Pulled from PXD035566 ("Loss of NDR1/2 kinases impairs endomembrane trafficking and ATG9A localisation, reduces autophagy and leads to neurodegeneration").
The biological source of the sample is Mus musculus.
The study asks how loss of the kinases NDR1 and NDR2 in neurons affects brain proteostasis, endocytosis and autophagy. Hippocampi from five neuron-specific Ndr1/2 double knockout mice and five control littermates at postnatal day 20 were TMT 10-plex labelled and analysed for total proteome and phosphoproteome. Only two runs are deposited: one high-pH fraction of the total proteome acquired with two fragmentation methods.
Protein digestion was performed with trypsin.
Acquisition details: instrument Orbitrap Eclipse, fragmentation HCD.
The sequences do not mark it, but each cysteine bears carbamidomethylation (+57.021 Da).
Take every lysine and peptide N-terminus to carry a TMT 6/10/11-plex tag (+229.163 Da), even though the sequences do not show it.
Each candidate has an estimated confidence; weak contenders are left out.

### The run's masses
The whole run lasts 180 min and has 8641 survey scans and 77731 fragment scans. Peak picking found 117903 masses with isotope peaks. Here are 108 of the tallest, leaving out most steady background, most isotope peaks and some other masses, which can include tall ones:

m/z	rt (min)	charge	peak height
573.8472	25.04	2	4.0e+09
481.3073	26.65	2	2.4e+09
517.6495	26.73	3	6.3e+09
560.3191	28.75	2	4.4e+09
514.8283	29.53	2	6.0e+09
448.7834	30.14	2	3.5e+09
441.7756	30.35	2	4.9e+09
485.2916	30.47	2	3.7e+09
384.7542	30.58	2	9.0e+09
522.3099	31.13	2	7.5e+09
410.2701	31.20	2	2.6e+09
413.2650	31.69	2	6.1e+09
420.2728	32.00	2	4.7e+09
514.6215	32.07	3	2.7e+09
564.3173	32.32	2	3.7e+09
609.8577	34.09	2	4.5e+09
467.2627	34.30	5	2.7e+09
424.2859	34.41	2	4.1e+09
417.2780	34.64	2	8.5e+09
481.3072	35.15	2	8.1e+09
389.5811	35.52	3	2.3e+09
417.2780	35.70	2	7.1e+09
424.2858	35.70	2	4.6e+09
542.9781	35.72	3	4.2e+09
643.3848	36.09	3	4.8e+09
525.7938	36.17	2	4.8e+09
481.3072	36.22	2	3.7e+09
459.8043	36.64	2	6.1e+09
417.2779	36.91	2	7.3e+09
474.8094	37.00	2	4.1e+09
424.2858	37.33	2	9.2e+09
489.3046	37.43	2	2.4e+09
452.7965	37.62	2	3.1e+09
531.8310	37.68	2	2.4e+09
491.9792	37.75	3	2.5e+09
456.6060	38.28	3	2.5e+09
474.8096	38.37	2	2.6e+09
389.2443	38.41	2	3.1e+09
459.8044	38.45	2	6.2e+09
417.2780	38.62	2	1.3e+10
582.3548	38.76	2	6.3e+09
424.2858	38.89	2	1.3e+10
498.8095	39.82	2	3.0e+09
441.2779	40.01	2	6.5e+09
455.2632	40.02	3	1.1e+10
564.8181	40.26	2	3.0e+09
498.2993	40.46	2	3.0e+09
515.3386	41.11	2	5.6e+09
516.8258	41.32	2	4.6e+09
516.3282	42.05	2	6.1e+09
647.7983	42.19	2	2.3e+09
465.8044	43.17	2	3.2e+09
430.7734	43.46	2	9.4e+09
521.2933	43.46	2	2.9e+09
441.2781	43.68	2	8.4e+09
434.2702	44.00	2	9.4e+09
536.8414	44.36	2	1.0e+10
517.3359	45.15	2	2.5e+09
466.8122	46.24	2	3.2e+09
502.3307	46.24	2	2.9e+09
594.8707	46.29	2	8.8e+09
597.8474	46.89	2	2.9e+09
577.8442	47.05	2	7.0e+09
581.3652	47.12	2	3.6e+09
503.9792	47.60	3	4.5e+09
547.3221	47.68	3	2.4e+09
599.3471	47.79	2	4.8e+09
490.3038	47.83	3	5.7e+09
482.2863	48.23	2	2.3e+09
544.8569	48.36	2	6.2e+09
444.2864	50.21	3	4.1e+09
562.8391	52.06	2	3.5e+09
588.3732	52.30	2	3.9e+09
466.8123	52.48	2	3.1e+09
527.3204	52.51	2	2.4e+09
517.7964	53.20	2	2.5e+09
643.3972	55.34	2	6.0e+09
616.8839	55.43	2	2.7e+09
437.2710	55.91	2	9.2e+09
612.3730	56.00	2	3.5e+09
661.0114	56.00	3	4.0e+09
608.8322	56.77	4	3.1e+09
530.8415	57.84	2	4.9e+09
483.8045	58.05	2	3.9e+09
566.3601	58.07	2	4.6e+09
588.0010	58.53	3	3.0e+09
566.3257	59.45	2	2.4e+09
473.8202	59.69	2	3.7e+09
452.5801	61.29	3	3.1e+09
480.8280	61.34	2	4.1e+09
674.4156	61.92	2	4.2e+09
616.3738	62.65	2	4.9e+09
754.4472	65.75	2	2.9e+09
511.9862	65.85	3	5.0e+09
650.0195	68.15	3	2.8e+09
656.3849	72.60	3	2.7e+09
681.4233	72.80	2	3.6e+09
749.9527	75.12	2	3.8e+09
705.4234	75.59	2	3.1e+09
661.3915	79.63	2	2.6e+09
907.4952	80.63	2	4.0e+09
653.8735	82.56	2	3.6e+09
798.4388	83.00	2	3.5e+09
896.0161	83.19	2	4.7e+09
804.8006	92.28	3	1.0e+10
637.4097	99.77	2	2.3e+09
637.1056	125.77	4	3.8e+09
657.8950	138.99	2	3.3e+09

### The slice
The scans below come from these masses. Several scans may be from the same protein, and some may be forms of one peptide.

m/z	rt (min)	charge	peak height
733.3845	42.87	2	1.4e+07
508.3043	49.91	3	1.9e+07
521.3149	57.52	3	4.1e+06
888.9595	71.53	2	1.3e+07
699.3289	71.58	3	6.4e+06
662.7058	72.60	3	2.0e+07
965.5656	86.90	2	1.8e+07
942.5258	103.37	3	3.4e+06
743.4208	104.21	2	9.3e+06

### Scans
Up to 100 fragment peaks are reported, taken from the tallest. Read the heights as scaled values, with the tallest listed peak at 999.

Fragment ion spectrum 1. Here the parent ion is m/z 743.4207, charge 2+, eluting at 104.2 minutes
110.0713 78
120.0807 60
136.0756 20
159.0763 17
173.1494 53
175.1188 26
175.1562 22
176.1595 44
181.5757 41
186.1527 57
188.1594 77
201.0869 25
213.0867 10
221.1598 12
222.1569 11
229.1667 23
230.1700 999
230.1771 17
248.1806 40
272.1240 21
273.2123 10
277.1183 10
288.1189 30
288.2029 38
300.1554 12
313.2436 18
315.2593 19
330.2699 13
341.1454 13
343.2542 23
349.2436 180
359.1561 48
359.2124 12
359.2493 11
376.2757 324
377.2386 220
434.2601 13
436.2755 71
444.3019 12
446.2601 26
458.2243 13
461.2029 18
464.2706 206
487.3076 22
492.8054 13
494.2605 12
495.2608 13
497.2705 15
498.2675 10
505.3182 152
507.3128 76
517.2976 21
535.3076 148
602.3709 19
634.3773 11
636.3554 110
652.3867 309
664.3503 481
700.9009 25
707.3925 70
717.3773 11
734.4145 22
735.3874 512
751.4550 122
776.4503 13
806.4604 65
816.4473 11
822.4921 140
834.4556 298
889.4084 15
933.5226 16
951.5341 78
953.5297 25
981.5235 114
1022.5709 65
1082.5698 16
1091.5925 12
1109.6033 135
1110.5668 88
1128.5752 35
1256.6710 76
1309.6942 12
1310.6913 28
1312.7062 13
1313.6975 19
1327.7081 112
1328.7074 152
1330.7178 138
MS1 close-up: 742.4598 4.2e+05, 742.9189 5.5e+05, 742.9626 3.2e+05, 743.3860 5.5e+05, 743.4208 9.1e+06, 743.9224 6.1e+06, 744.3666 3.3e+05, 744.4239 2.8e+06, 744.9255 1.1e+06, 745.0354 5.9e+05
Annotation: 376.2757 (y_1); 505.3182 (y_2); 652.3867 (y_3); 751.4550 (y_4); 822.4921 (y_5); 951.5341 (y_6); 1022.5709 (y_7); 1109.6033 (y_8); 377.2386 (b_1); 464.2706 (b_2); 535.3076 (b_3); 664.3503 (b_4); 735.3874 (b_5); 834.4556 (b_6); 981.5235 (b_7); 1110.5668 (b_8); 359.2493 (y_1-NH3); 487.3076 (y_2-H2O); 634.3773 (y_3-H2O); 933.5226 (y_6-H2O); 1091.5925 (y_8-H2O); 446.2601 (b_2-H2O); 517.2976 (b_3-H2O); 717.3773 (b_5-H2O); 816.4473 (b_6-H2O); 349.2436 (a_1); 436.2755 (a_2); 507.3128 (a_3); 636.3554 (a_4); 707.3925 (a_5); 806.4604 (a_6); 953.5297 (a_7); 1082.5698 (a_8); 734.4145 (parent-H2O++); 159.0763 (int. SA); 201.0869 (int. AE); 272.1240 (int. AEA); 277.1183 (int. FE); 288.1189 (int. SAE); 300.1554 (int. EAV); 359.1561 (int. SAEA); 120.0807 (immonium F); 230.1700 (cleaved tag)
Candidates, best first:
1. FSAEAVFEK	99%

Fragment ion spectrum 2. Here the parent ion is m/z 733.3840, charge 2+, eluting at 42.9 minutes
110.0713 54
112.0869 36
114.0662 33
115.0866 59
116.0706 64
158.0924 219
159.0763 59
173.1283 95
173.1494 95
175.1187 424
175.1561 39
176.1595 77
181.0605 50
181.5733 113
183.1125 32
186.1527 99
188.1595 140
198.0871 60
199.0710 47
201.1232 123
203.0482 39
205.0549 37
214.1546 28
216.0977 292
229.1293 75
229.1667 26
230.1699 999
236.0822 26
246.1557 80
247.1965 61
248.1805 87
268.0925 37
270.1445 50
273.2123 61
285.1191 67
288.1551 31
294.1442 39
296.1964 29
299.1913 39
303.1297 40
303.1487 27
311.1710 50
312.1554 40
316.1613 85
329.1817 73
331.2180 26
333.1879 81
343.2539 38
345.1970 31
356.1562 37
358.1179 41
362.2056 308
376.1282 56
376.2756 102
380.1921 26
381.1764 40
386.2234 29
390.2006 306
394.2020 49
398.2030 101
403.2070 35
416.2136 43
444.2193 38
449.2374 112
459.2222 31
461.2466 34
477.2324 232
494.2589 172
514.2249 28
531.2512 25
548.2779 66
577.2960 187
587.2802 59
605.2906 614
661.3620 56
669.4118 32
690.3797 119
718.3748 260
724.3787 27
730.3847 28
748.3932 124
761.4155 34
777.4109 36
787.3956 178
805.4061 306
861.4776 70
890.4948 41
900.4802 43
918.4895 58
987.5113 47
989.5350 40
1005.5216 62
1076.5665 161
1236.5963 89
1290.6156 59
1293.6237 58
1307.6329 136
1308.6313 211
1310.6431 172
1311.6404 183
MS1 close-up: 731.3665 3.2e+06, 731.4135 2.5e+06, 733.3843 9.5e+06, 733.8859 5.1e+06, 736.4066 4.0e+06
Annotation: 175.1187 (y_1); 246.1557 (y_2); 333.1879 (y_3); 461.2466 (y_4); 548.2779 (y_5); 661.3620 (y_6); 748.3932 (y_7); 861.4776 (y_8); 989.5350 (y_9); 1076.5665 (y_10); 390.2006 (b_1); 477.2324 (b_2); 605.2906 (b_3); 718.3748 (b_4); 805.4061 (b_5); 918.4895 (b_6); 1005.5216 (b_7); 158.0924 (y_1-NH3); 229.1293 (y_2-NH3); 316.1613 (y_3-NH3); 444.2193 (y_4-NH3); 531.2512 (y_5-NH3); 730.3847 (y_7-H2O); 459.2222 (b_2-H2O); 587.2802 (b_3-H2O); 787.3956 (b_5-H2O); 900.4802 (b_6-H2O); 987.5113 (b_7-H2O); 362.2056 (a_1); 449.2374 (a_2); 577.2960 (a_3); 690.3797 (a_4); 777.4109 (a_5); 890.4948 (a_6); 724.3787 (parent-H2O++); 159.0763 (int. SA); 173.1283 (int. IS-CO); 183.1125 (int. IS-H2O); 198.0871 (int. SQ-H2O); 201.1232 (int. IS); 216.0977 (int. SQ); 270.1445 (int. SLS-H2O); 285.1191 (int. SQS-H2O); 288.1551 (int. SLS); 303.1297 (int. SQS); 311.1710 (int. SQI-H2O); 329.1817 (int. SQI); 416.2136 (int. SQIS); 112.0869 (immonium R-NH3); 230.1699 (cleaved tag)
Candidates, best first:
1. CSQISLSQSAR	99%

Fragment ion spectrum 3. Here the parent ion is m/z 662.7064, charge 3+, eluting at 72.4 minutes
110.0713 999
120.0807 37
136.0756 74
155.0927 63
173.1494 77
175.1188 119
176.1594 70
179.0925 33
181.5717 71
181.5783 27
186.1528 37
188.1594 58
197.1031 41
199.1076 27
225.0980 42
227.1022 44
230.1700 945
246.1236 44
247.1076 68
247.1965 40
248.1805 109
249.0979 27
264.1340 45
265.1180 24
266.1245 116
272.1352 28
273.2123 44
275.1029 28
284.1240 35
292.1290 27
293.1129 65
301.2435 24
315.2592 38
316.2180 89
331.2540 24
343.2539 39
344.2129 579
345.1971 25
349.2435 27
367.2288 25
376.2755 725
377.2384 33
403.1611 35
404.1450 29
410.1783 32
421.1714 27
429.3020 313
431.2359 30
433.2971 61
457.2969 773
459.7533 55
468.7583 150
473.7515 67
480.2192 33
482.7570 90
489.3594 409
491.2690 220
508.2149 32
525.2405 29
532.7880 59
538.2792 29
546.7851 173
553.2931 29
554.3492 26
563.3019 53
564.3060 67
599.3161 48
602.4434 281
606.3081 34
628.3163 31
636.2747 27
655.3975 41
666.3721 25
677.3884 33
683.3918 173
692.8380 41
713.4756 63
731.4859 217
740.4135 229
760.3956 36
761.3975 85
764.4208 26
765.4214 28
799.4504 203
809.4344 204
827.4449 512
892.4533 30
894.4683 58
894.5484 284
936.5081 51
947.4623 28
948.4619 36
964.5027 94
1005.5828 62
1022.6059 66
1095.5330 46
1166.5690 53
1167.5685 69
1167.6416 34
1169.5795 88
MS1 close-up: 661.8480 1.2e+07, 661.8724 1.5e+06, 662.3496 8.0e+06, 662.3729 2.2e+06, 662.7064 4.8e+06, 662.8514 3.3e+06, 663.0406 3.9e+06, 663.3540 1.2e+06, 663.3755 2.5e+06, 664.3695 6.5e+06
Annotation: 376.2755 (y_1); 489.3594 (y_2); 602.4434 (y_3); 731.4859 (y_4); 894.5484 (y_5); 1022.6059 (y_6); 344.2129 (b_1); 457.2969 (b_2); 554.3492 (b_3); 683.3918 (b_4); 740.4135 (b_5); 827.4449 (b_6); 964.5027 (b_7); 482.7570 (b_7++); 546.7851 (b_8++); 628.3163 (b_9++); 692.8380 (b_10++); 713.4756 (y_4-H2O); 1005.5828 (y_6-NH3); 666.3721 (b_4-NH3); 809.4344 (b_6-H2O); 473.7515 (b_7-H2O++); 316.2180 (a_1); 429.3020 (a_2); 655.3975 (a_4); 799.4504 (a_6); 936.5081 (a_7); 197.1031 (int. SH-CO); 199.1076 (int. PE-CO); 225.0980 (int. SH); 227.1022 (int. PE); 264.1340 (int. QY-CO); 265.1180 (int. YE-CO); 266.1245 (int. HQ); 275.1029 (int. YE-H2O); 284.1240 (int. PEG); 292.1290 (int. QY); 293.1129 (int. YE); 403.1611 (int. QYE-H2O); 410.1783 (int. GSHQ); 421.1714 (int. QYE); 508.2149 (int. PEGSH); 636.2747 (int. PEGSHQ); 110.0713 (immonium H); 136.0756 (immonium Y); 230.1700 (cleaved tag)
Candidates, best first:
1. NIPEGSHQYELLK	99%

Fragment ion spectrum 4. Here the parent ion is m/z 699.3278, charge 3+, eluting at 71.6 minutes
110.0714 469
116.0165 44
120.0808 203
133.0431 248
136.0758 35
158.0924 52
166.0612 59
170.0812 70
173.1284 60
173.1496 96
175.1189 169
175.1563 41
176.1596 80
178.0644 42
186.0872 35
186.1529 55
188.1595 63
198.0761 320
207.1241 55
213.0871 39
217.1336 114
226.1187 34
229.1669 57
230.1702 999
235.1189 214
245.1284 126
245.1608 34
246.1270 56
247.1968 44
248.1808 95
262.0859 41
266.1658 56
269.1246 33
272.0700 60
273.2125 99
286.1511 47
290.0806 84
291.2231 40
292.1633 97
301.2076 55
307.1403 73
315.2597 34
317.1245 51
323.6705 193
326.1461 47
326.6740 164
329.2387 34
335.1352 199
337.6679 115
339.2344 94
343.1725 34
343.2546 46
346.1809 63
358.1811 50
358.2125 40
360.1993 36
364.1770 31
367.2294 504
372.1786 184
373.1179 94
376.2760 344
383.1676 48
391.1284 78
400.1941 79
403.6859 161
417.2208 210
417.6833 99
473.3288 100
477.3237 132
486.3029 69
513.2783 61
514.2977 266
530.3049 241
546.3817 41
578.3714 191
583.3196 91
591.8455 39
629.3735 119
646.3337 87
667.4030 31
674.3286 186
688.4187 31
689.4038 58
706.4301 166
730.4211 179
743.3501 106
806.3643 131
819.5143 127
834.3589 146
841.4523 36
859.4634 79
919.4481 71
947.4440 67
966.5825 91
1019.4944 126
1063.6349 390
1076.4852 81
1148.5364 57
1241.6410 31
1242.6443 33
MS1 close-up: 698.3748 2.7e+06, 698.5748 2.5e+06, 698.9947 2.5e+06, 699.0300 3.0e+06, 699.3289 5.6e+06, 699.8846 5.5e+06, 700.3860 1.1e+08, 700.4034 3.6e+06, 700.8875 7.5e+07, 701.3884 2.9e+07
Annotation: 175.1189 (y_1); 360.1993 (y_3); 417.2208 (y_4); 530.3049 (y_5); 629.3735 (y_6); 730.4211 (y_7); 859.4634 (y_8); 1019.4944 (y_9); 1148.5364 (y_10); 367.2294 (b_1); 514.2977 (b_2); 674.3286 (b_3); 337.6679 (b_3++); 834.3589 (b_4); 417.6833 (b_4++); 947.4440 (b_5); 1076.4852 (b_6); 158.0924 (y_1-NH3); 286.1511 (y_2-NH3); 343.1725 (y_3-NH3); 400.1941 (y_4-NH3); 513.2783 (y_5-NH3); 841.4523 (y_8-H2O); 339.2344 (a_1); 486.3029 (a_2); 646.3337 (a_3); 806.3643 (a_4); 919.4481 (a_5); 373.1179 (int. CET-H2O); 391.1284 (int. CET); 110.0714 (immonium H); 120.0808 (immonium F); 133.0431 (immonium C(cam)); 230.1702 (cleaved tag)
Candidates, best first:
1. HFCCLECETVLGGQR via the M+1 peak	99%

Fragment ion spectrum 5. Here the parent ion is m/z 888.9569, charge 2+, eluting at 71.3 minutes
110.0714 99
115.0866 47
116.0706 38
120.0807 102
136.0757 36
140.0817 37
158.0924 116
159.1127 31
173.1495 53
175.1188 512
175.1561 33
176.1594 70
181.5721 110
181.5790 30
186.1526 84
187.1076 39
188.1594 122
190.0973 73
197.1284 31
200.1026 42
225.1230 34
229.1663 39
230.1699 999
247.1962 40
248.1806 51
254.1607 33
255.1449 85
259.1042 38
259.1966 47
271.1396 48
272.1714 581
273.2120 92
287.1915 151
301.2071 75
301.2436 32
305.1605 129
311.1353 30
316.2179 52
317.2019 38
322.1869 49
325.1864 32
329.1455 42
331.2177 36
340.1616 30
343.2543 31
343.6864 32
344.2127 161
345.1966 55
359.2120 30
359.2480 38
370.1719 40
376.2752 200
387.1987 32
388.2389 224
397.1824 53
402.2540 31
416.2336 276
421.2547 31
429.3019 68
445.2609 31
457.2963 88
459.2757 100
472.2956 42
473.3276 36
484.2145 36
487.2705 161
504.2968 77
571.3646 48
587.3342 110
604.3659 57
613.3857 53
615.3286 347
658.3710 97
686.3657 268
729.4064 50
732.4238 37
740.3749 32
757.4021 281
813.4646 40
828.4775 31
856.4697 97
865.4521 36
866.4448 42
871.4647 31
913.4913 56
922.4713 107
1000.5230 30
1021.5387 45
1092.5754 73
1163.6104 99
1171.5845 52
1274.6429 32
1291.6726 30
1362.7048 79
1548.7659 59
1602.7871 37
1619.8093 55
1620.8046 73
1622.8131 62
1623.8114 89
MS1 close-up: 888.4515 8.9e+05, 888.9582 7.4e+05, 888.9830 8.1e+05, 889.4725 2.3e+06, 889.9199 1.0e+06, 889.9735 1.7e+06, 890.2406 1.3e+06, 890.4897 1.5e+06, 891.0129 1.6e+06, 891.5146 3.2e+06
Annotation: 175.1188 (y_1); 272.1714 (y_2); 387.1987 (y_3); 344.2127 (b_1); 457.2963 (b_2); 604.3659 (b_3); 732.4238 (b_4); 1602.7871 (b_12); 158.0924 (y_1-NH3); 254.1607 (y_2-H2O); 255.1449 (y_2-NH3); 370.1719 (y_3-NH3); 587.3342 (b_3-NH3); 316.2179 (a_1); 429.3019 (a_2); 120.0807 (immonium F); 230.1699 (cleaved tag)
Candidates, best first:
1. NLFQQQSSEVDPR	99%

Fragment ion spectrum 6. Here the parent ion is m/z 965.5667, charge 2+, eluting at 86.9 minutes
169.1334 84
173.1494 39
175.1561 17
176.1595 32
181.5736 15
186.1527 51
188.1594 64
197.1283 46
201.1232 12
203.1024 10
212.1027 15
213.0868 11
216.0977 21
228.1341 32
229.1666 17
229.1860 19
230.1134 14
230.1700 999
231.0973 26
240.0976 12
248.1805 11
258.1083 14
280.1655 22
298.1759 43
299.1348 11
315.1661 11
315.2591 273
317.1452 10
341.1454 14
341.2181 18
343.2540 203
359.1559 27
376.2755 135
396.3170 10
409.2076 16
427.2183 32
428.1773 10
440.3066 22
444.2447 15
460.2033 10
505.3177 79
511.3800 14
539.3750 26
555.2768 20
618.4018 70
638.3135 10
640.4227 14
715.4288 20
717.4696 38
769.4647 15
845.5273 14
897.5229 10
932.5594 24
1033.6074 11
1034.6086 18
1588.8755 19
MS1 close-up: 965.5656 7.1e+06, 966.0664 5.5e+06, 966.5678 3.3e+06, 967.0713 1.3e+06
Annotation: 376.2755 (y_1); 505.3177 (y_2); 618.4018 (y_3); 717.4696 (y_4); 845.5273 (y_5); 932.5594 (y_6); 1033.6074 (y_7); 343.2540 (b_1); 440.3066 (b_2); 539.3750 (b_3); 640.4227 (b_4); 769.4647 (b_5); 897.5229 (b_6); 315.2591 (a_1); 511.3800 (a_3); 280.1655 (int. PVT-H2O); 298.1759 (int. PVT); 299.1348 (int. QTS-H2O); 315.1661 (int. SQV); 317.1452 (int. QTS); 341.1454 (int. TEQ-H2O); 341.2181 (int. QVI); 359.1559 (int. TEQ); 427.2183 (int. PVTE); 460.2033 (int. TEQT); 555.2768 (int. PVTEQ); 230.1700 (cleaved tag)
Candidates, best first:
1. IPVTEQTSQVIEK	99%

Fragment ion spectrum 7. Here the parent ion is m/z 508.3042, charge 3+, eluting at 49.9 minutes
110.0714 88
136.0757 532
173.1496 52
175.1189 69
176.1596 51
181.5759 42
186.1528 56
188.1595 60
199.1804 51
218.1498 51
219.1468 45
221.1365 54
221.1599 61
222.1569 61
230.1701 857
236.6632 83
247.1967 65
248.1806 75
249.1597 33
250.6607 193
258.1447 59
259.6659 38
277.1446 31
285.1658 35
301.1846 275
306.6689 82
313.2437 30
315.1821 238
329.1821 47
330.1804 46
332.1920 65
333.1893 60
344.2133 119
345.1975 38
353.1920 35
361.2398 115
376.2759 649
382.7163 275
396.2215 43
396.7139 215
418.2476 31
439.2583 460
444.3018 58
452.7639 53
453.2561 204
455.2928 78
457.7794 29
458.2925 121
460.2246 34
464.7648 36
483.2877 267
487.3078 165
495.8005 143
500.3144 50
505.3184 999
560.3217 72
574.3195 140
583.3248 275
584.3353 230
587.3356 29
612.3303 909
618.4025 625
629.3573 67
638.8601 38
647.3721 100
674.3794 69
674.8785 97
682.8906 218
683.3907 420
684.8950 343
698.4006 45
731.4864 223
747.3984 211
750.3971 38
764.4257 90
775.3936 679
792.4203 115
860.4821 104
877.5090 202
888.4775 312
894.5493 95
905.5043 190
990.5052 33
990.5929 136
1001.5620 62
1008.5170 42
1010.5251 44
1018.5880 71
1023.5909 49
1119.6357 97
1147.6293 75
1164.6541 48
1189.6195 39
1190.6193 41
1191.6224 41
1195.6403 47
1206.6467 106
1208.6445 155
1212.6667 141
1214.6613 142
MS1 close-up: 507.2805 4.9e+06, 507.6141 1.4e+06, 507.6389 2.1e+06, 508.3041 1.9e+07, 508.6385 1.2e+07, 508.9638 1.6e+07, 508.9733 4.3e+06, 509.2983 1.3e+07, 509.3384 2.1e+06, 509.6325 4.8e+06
Annotation: 376.2759 (y_1); 505.3184 (y_2); 618.4025 (y_3); 731.4864 (y_4); 894.5493 (y_5); 1023.5909 (y_6); 344.2133 (b_1); 500.3144 (b_2); 250.6607 (b_2++); 629.3573 (b_3); 315.1821 (b_3++); 792.4203 (b_4); 396.7139 (b_4++); 905.5043 (b_5); 453.2561 (b_5++); 1018.5880 (b_6); 1147.6293 (b_7); 574.3195 (b_7++); 487.3078 (y_2-H2O); 483.2877 (b_2-NH3); 612.3303 (b_3-NH3); 306.6689 (b_3-NH3++); 775.3936 (b_4-NH3); 888.4775 (b_5-NH3); 1001.5620 (b_6-NH3); 764.4257 (a_4); 877.5090 (a_5); 990.5929 (a_6); 1119.6357 (a_7); 136.0757 (immonium Y); 230.1701 (cleaved tag)
Candidates, best first:
1. NREYLIEK	99%

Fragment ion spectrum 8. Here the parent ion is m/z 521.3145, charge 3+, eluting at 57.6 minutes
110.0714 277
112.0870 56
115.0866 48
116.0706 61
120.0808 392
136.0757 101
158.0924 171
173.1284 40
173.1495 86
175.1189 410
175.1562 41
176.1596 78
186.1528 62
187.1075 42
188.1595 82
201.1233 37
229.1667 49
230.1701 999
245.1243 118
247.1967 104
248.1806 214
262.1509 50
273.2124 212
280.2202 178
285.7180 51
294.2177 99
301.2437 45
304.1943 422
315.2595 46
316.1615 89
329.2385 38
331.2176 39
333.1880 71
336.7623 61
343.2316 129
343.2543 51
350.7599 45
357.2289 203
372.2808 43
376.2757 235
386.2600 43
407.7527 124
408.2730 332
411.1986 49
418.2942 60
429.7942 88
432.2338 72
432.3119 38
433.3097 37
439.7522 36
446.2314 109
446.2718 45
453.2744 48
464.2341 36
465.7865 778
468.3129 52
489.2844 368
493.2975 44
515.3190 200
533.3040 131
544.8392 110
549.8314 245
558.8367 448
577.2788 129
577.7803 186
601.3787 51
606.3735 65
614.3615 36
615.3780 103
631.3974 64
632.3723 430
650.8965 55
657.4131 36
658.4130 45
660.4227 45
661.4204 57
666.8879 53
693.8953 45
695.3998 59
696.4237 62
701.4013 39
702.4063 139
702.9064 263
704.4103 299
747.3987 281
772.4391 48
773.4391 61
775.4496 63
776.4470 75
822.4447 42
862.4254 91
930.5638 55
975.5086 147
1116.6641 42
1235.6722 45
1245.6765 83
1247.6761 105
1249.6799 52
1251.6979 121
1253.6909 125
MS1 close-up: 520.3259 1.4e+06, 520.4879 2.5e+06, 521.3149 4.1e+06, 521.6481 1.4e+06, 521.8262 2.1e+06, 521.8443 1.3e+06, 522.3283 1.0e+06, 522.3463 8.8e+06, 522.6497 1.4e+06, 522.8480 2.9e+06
Annotation: 175.1189 (y_1); 262.1509 (y_2); 333.1880 (y_3); 446.2718 (y_4); 533.3040 (y_5); 632.3723 (y_6); 747.3987 (y_7); 862.4254 (y_8); 975.5086 (y_9); 294.2177 (b_1++); 350.7599 (b_2++); 408.2730 (b_3++); 930.5638 (b_4); 465.7865 (b_4++); 515.3190 (b_5++); 1116.6641 (b_6); 558.8367 (b_6++); 615.3780 (b_7++); 650.8965 (b_8++); 158.0924 (y_1-NH3); 245.1243 (y_2-NH3); 316.1615 (y_3-NH3); 614.3615 (y_6-H2O); 549.8314 (b_6-H2O++); 606.3735 (b_7-H2O++); 112.0870 (immonium R-NH3); 230.1701 (cleaved tag)
Candidates, best first:
1. KLDDVSLASR	99%

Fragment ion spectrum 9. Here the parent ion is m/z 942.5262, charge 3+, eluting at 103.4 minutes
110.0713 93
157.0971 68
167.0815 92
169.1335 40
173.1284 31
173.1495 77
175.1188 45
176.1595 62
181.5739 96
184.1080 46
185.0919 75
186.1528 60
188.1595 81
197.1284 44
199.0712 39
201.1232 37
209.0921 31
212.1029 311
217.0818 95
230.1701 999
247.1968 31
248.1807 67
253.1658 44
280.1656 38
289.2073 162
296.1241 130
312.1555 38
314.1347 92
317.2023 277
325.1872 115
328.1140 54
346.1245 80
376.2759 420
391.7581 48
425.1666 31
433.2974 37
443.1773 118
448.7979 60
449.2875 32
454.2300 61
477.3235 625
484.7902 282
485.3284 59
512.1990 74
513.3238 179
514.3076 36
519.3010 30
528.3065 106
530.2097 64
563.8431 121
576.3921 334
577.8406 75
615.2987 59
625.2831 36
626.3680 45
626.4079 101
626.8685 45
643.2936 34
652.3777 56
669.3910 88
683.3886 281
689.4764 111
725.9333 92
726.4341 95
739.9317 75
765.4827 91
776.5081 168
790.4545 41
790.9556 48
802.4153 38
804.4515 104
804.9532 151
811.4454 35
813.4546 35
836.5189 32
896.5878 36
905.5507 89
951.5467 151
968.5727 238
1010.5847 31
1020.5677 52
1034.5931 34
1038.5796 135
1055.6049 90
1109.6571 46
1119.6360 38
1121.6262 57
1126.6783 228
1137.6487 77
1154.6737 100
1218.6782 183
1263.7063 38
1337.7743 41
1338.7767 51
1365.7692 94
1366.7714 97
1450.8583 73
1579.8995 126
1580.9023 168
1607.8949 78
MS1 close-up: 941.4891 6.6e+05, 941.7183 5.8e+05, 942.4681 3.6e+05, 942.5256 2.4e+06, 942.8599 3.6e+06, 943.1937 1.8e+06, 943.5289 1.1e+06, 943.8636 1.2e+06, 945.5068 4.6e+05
Annotation: 376.2759 (y_1); 477.3235 (y_2); 576.3921 (y_3); 689.4764 (y_4); 776.5081 (y_5); 905.5507 (y_6); 1034.5931 (y_7); 1121.6262 (y_8); 1218.6782 (y_9); 317.2023 (b_1); 513.3238 (b_3); 626.4079 (b_4); 391.7581 (b_5++); 968.5727 (b_7); 484.7902 (b_7++); 1055.6049 (b_8); 528.3065 (b_8++); 1154.6737 (b_9); 577.8406 (b_9++); 626.3680 (b_10++); 1365.7692 (b_11); 683.3886 (b_11++); 739.9317 (b_12++); 1607.8949 (b_13); 804.4515 (b_13++); 765.4827 (b_5-NH3); 836.5189 (b_6-NH3); 951.5467 (b_7-NH3); 1038.5796 (b_8-NH3); 519.3010 (b_8-H2O++); 1137.6487 (b_9-NH3); 289.2073 (a_1); 485.3284 (a_3); 1126.6783 (a_9); 1337.7743 (a_11); 1579.8995 (a_13); 157.0971 (int. PS-CO); 167.0815 (int. PS-H2O); 169.1335 (int. PV-CO); 173.1284 (int. SL-CO); 184.1080 (int. PN-CO); 185.0919 (int. PS); 197.1284 (int. PV); 199.0712 (int. SE-H2O); 201.1232 (int. SL); 212.1029 (int. PN); 217.0818 (int. SE); 296.1241 (int. EPS-H2O); 314.1347 (int. EPS); 325.1872 (int. PNL); 328.1140 (int. SEE-H2O); 346.1245 (int. SEE); 443.1773 (int. EPSE); 454.2300 (int. PNLE); 530.2097 (int. PSEES); 643.2936 (int. PSEESL); 652.3777 (int. PVLRAD); 230.1701 (cleaved tag); 626.8685 (b_10++ isotope); 804.9532 (b_13++ isotope); 1338.7767 (a_11 isotope); 1366.7714 (b_11 isotope); 1580.9023 (a_13 isotope)
Candidates, best first:
1. SPVLRADSVPNLEPSEESLVTK	99%

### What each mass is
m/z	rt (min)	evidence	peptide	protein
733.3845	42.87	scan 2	CSQISLSQSAR	Prune1
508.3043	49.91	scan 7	NREYLIEK	Stk39
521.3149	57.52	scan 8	KLDDVSLASR	Prickle1
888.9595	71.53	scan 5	NLFQQQSSEVDPR	Prickle1
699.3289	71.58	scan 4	HFCCLECETVLGGQR via the M+1 peak	Prickle1
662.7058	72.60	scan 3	NIPEGSHQYELLK	Mob1a (or a close relative)
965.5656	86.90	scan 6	IPVTEQTSQVIEK	Lnpk
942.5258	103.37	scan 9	SPVLRADSVPNLEPSEESLVTK	Lnpk
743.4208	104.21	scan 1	FSAEAVFEK	Prune1

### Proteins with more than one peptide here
- Scans 1 and 2: 2 peptides of Exopolyphosphatase PRUNE1 (Prune1, Q8BIW1). These scans cover residues 429-448 of its 454 residues.
- Scans 4, 5 and 8: 3 peptides of Prickle-like protein 1 (Prickle1, Q3U5C7). These scans cover residues 215-229, 374-383 and 427-439 of its 832 residues.
- Scans 6 and 9: 2 peptides of Endoplasmic reticulum junction formation protein lunapark (Lnpk, Q7TQ95). These scans cover residues 366-378 and 404-425 of its 425 residues.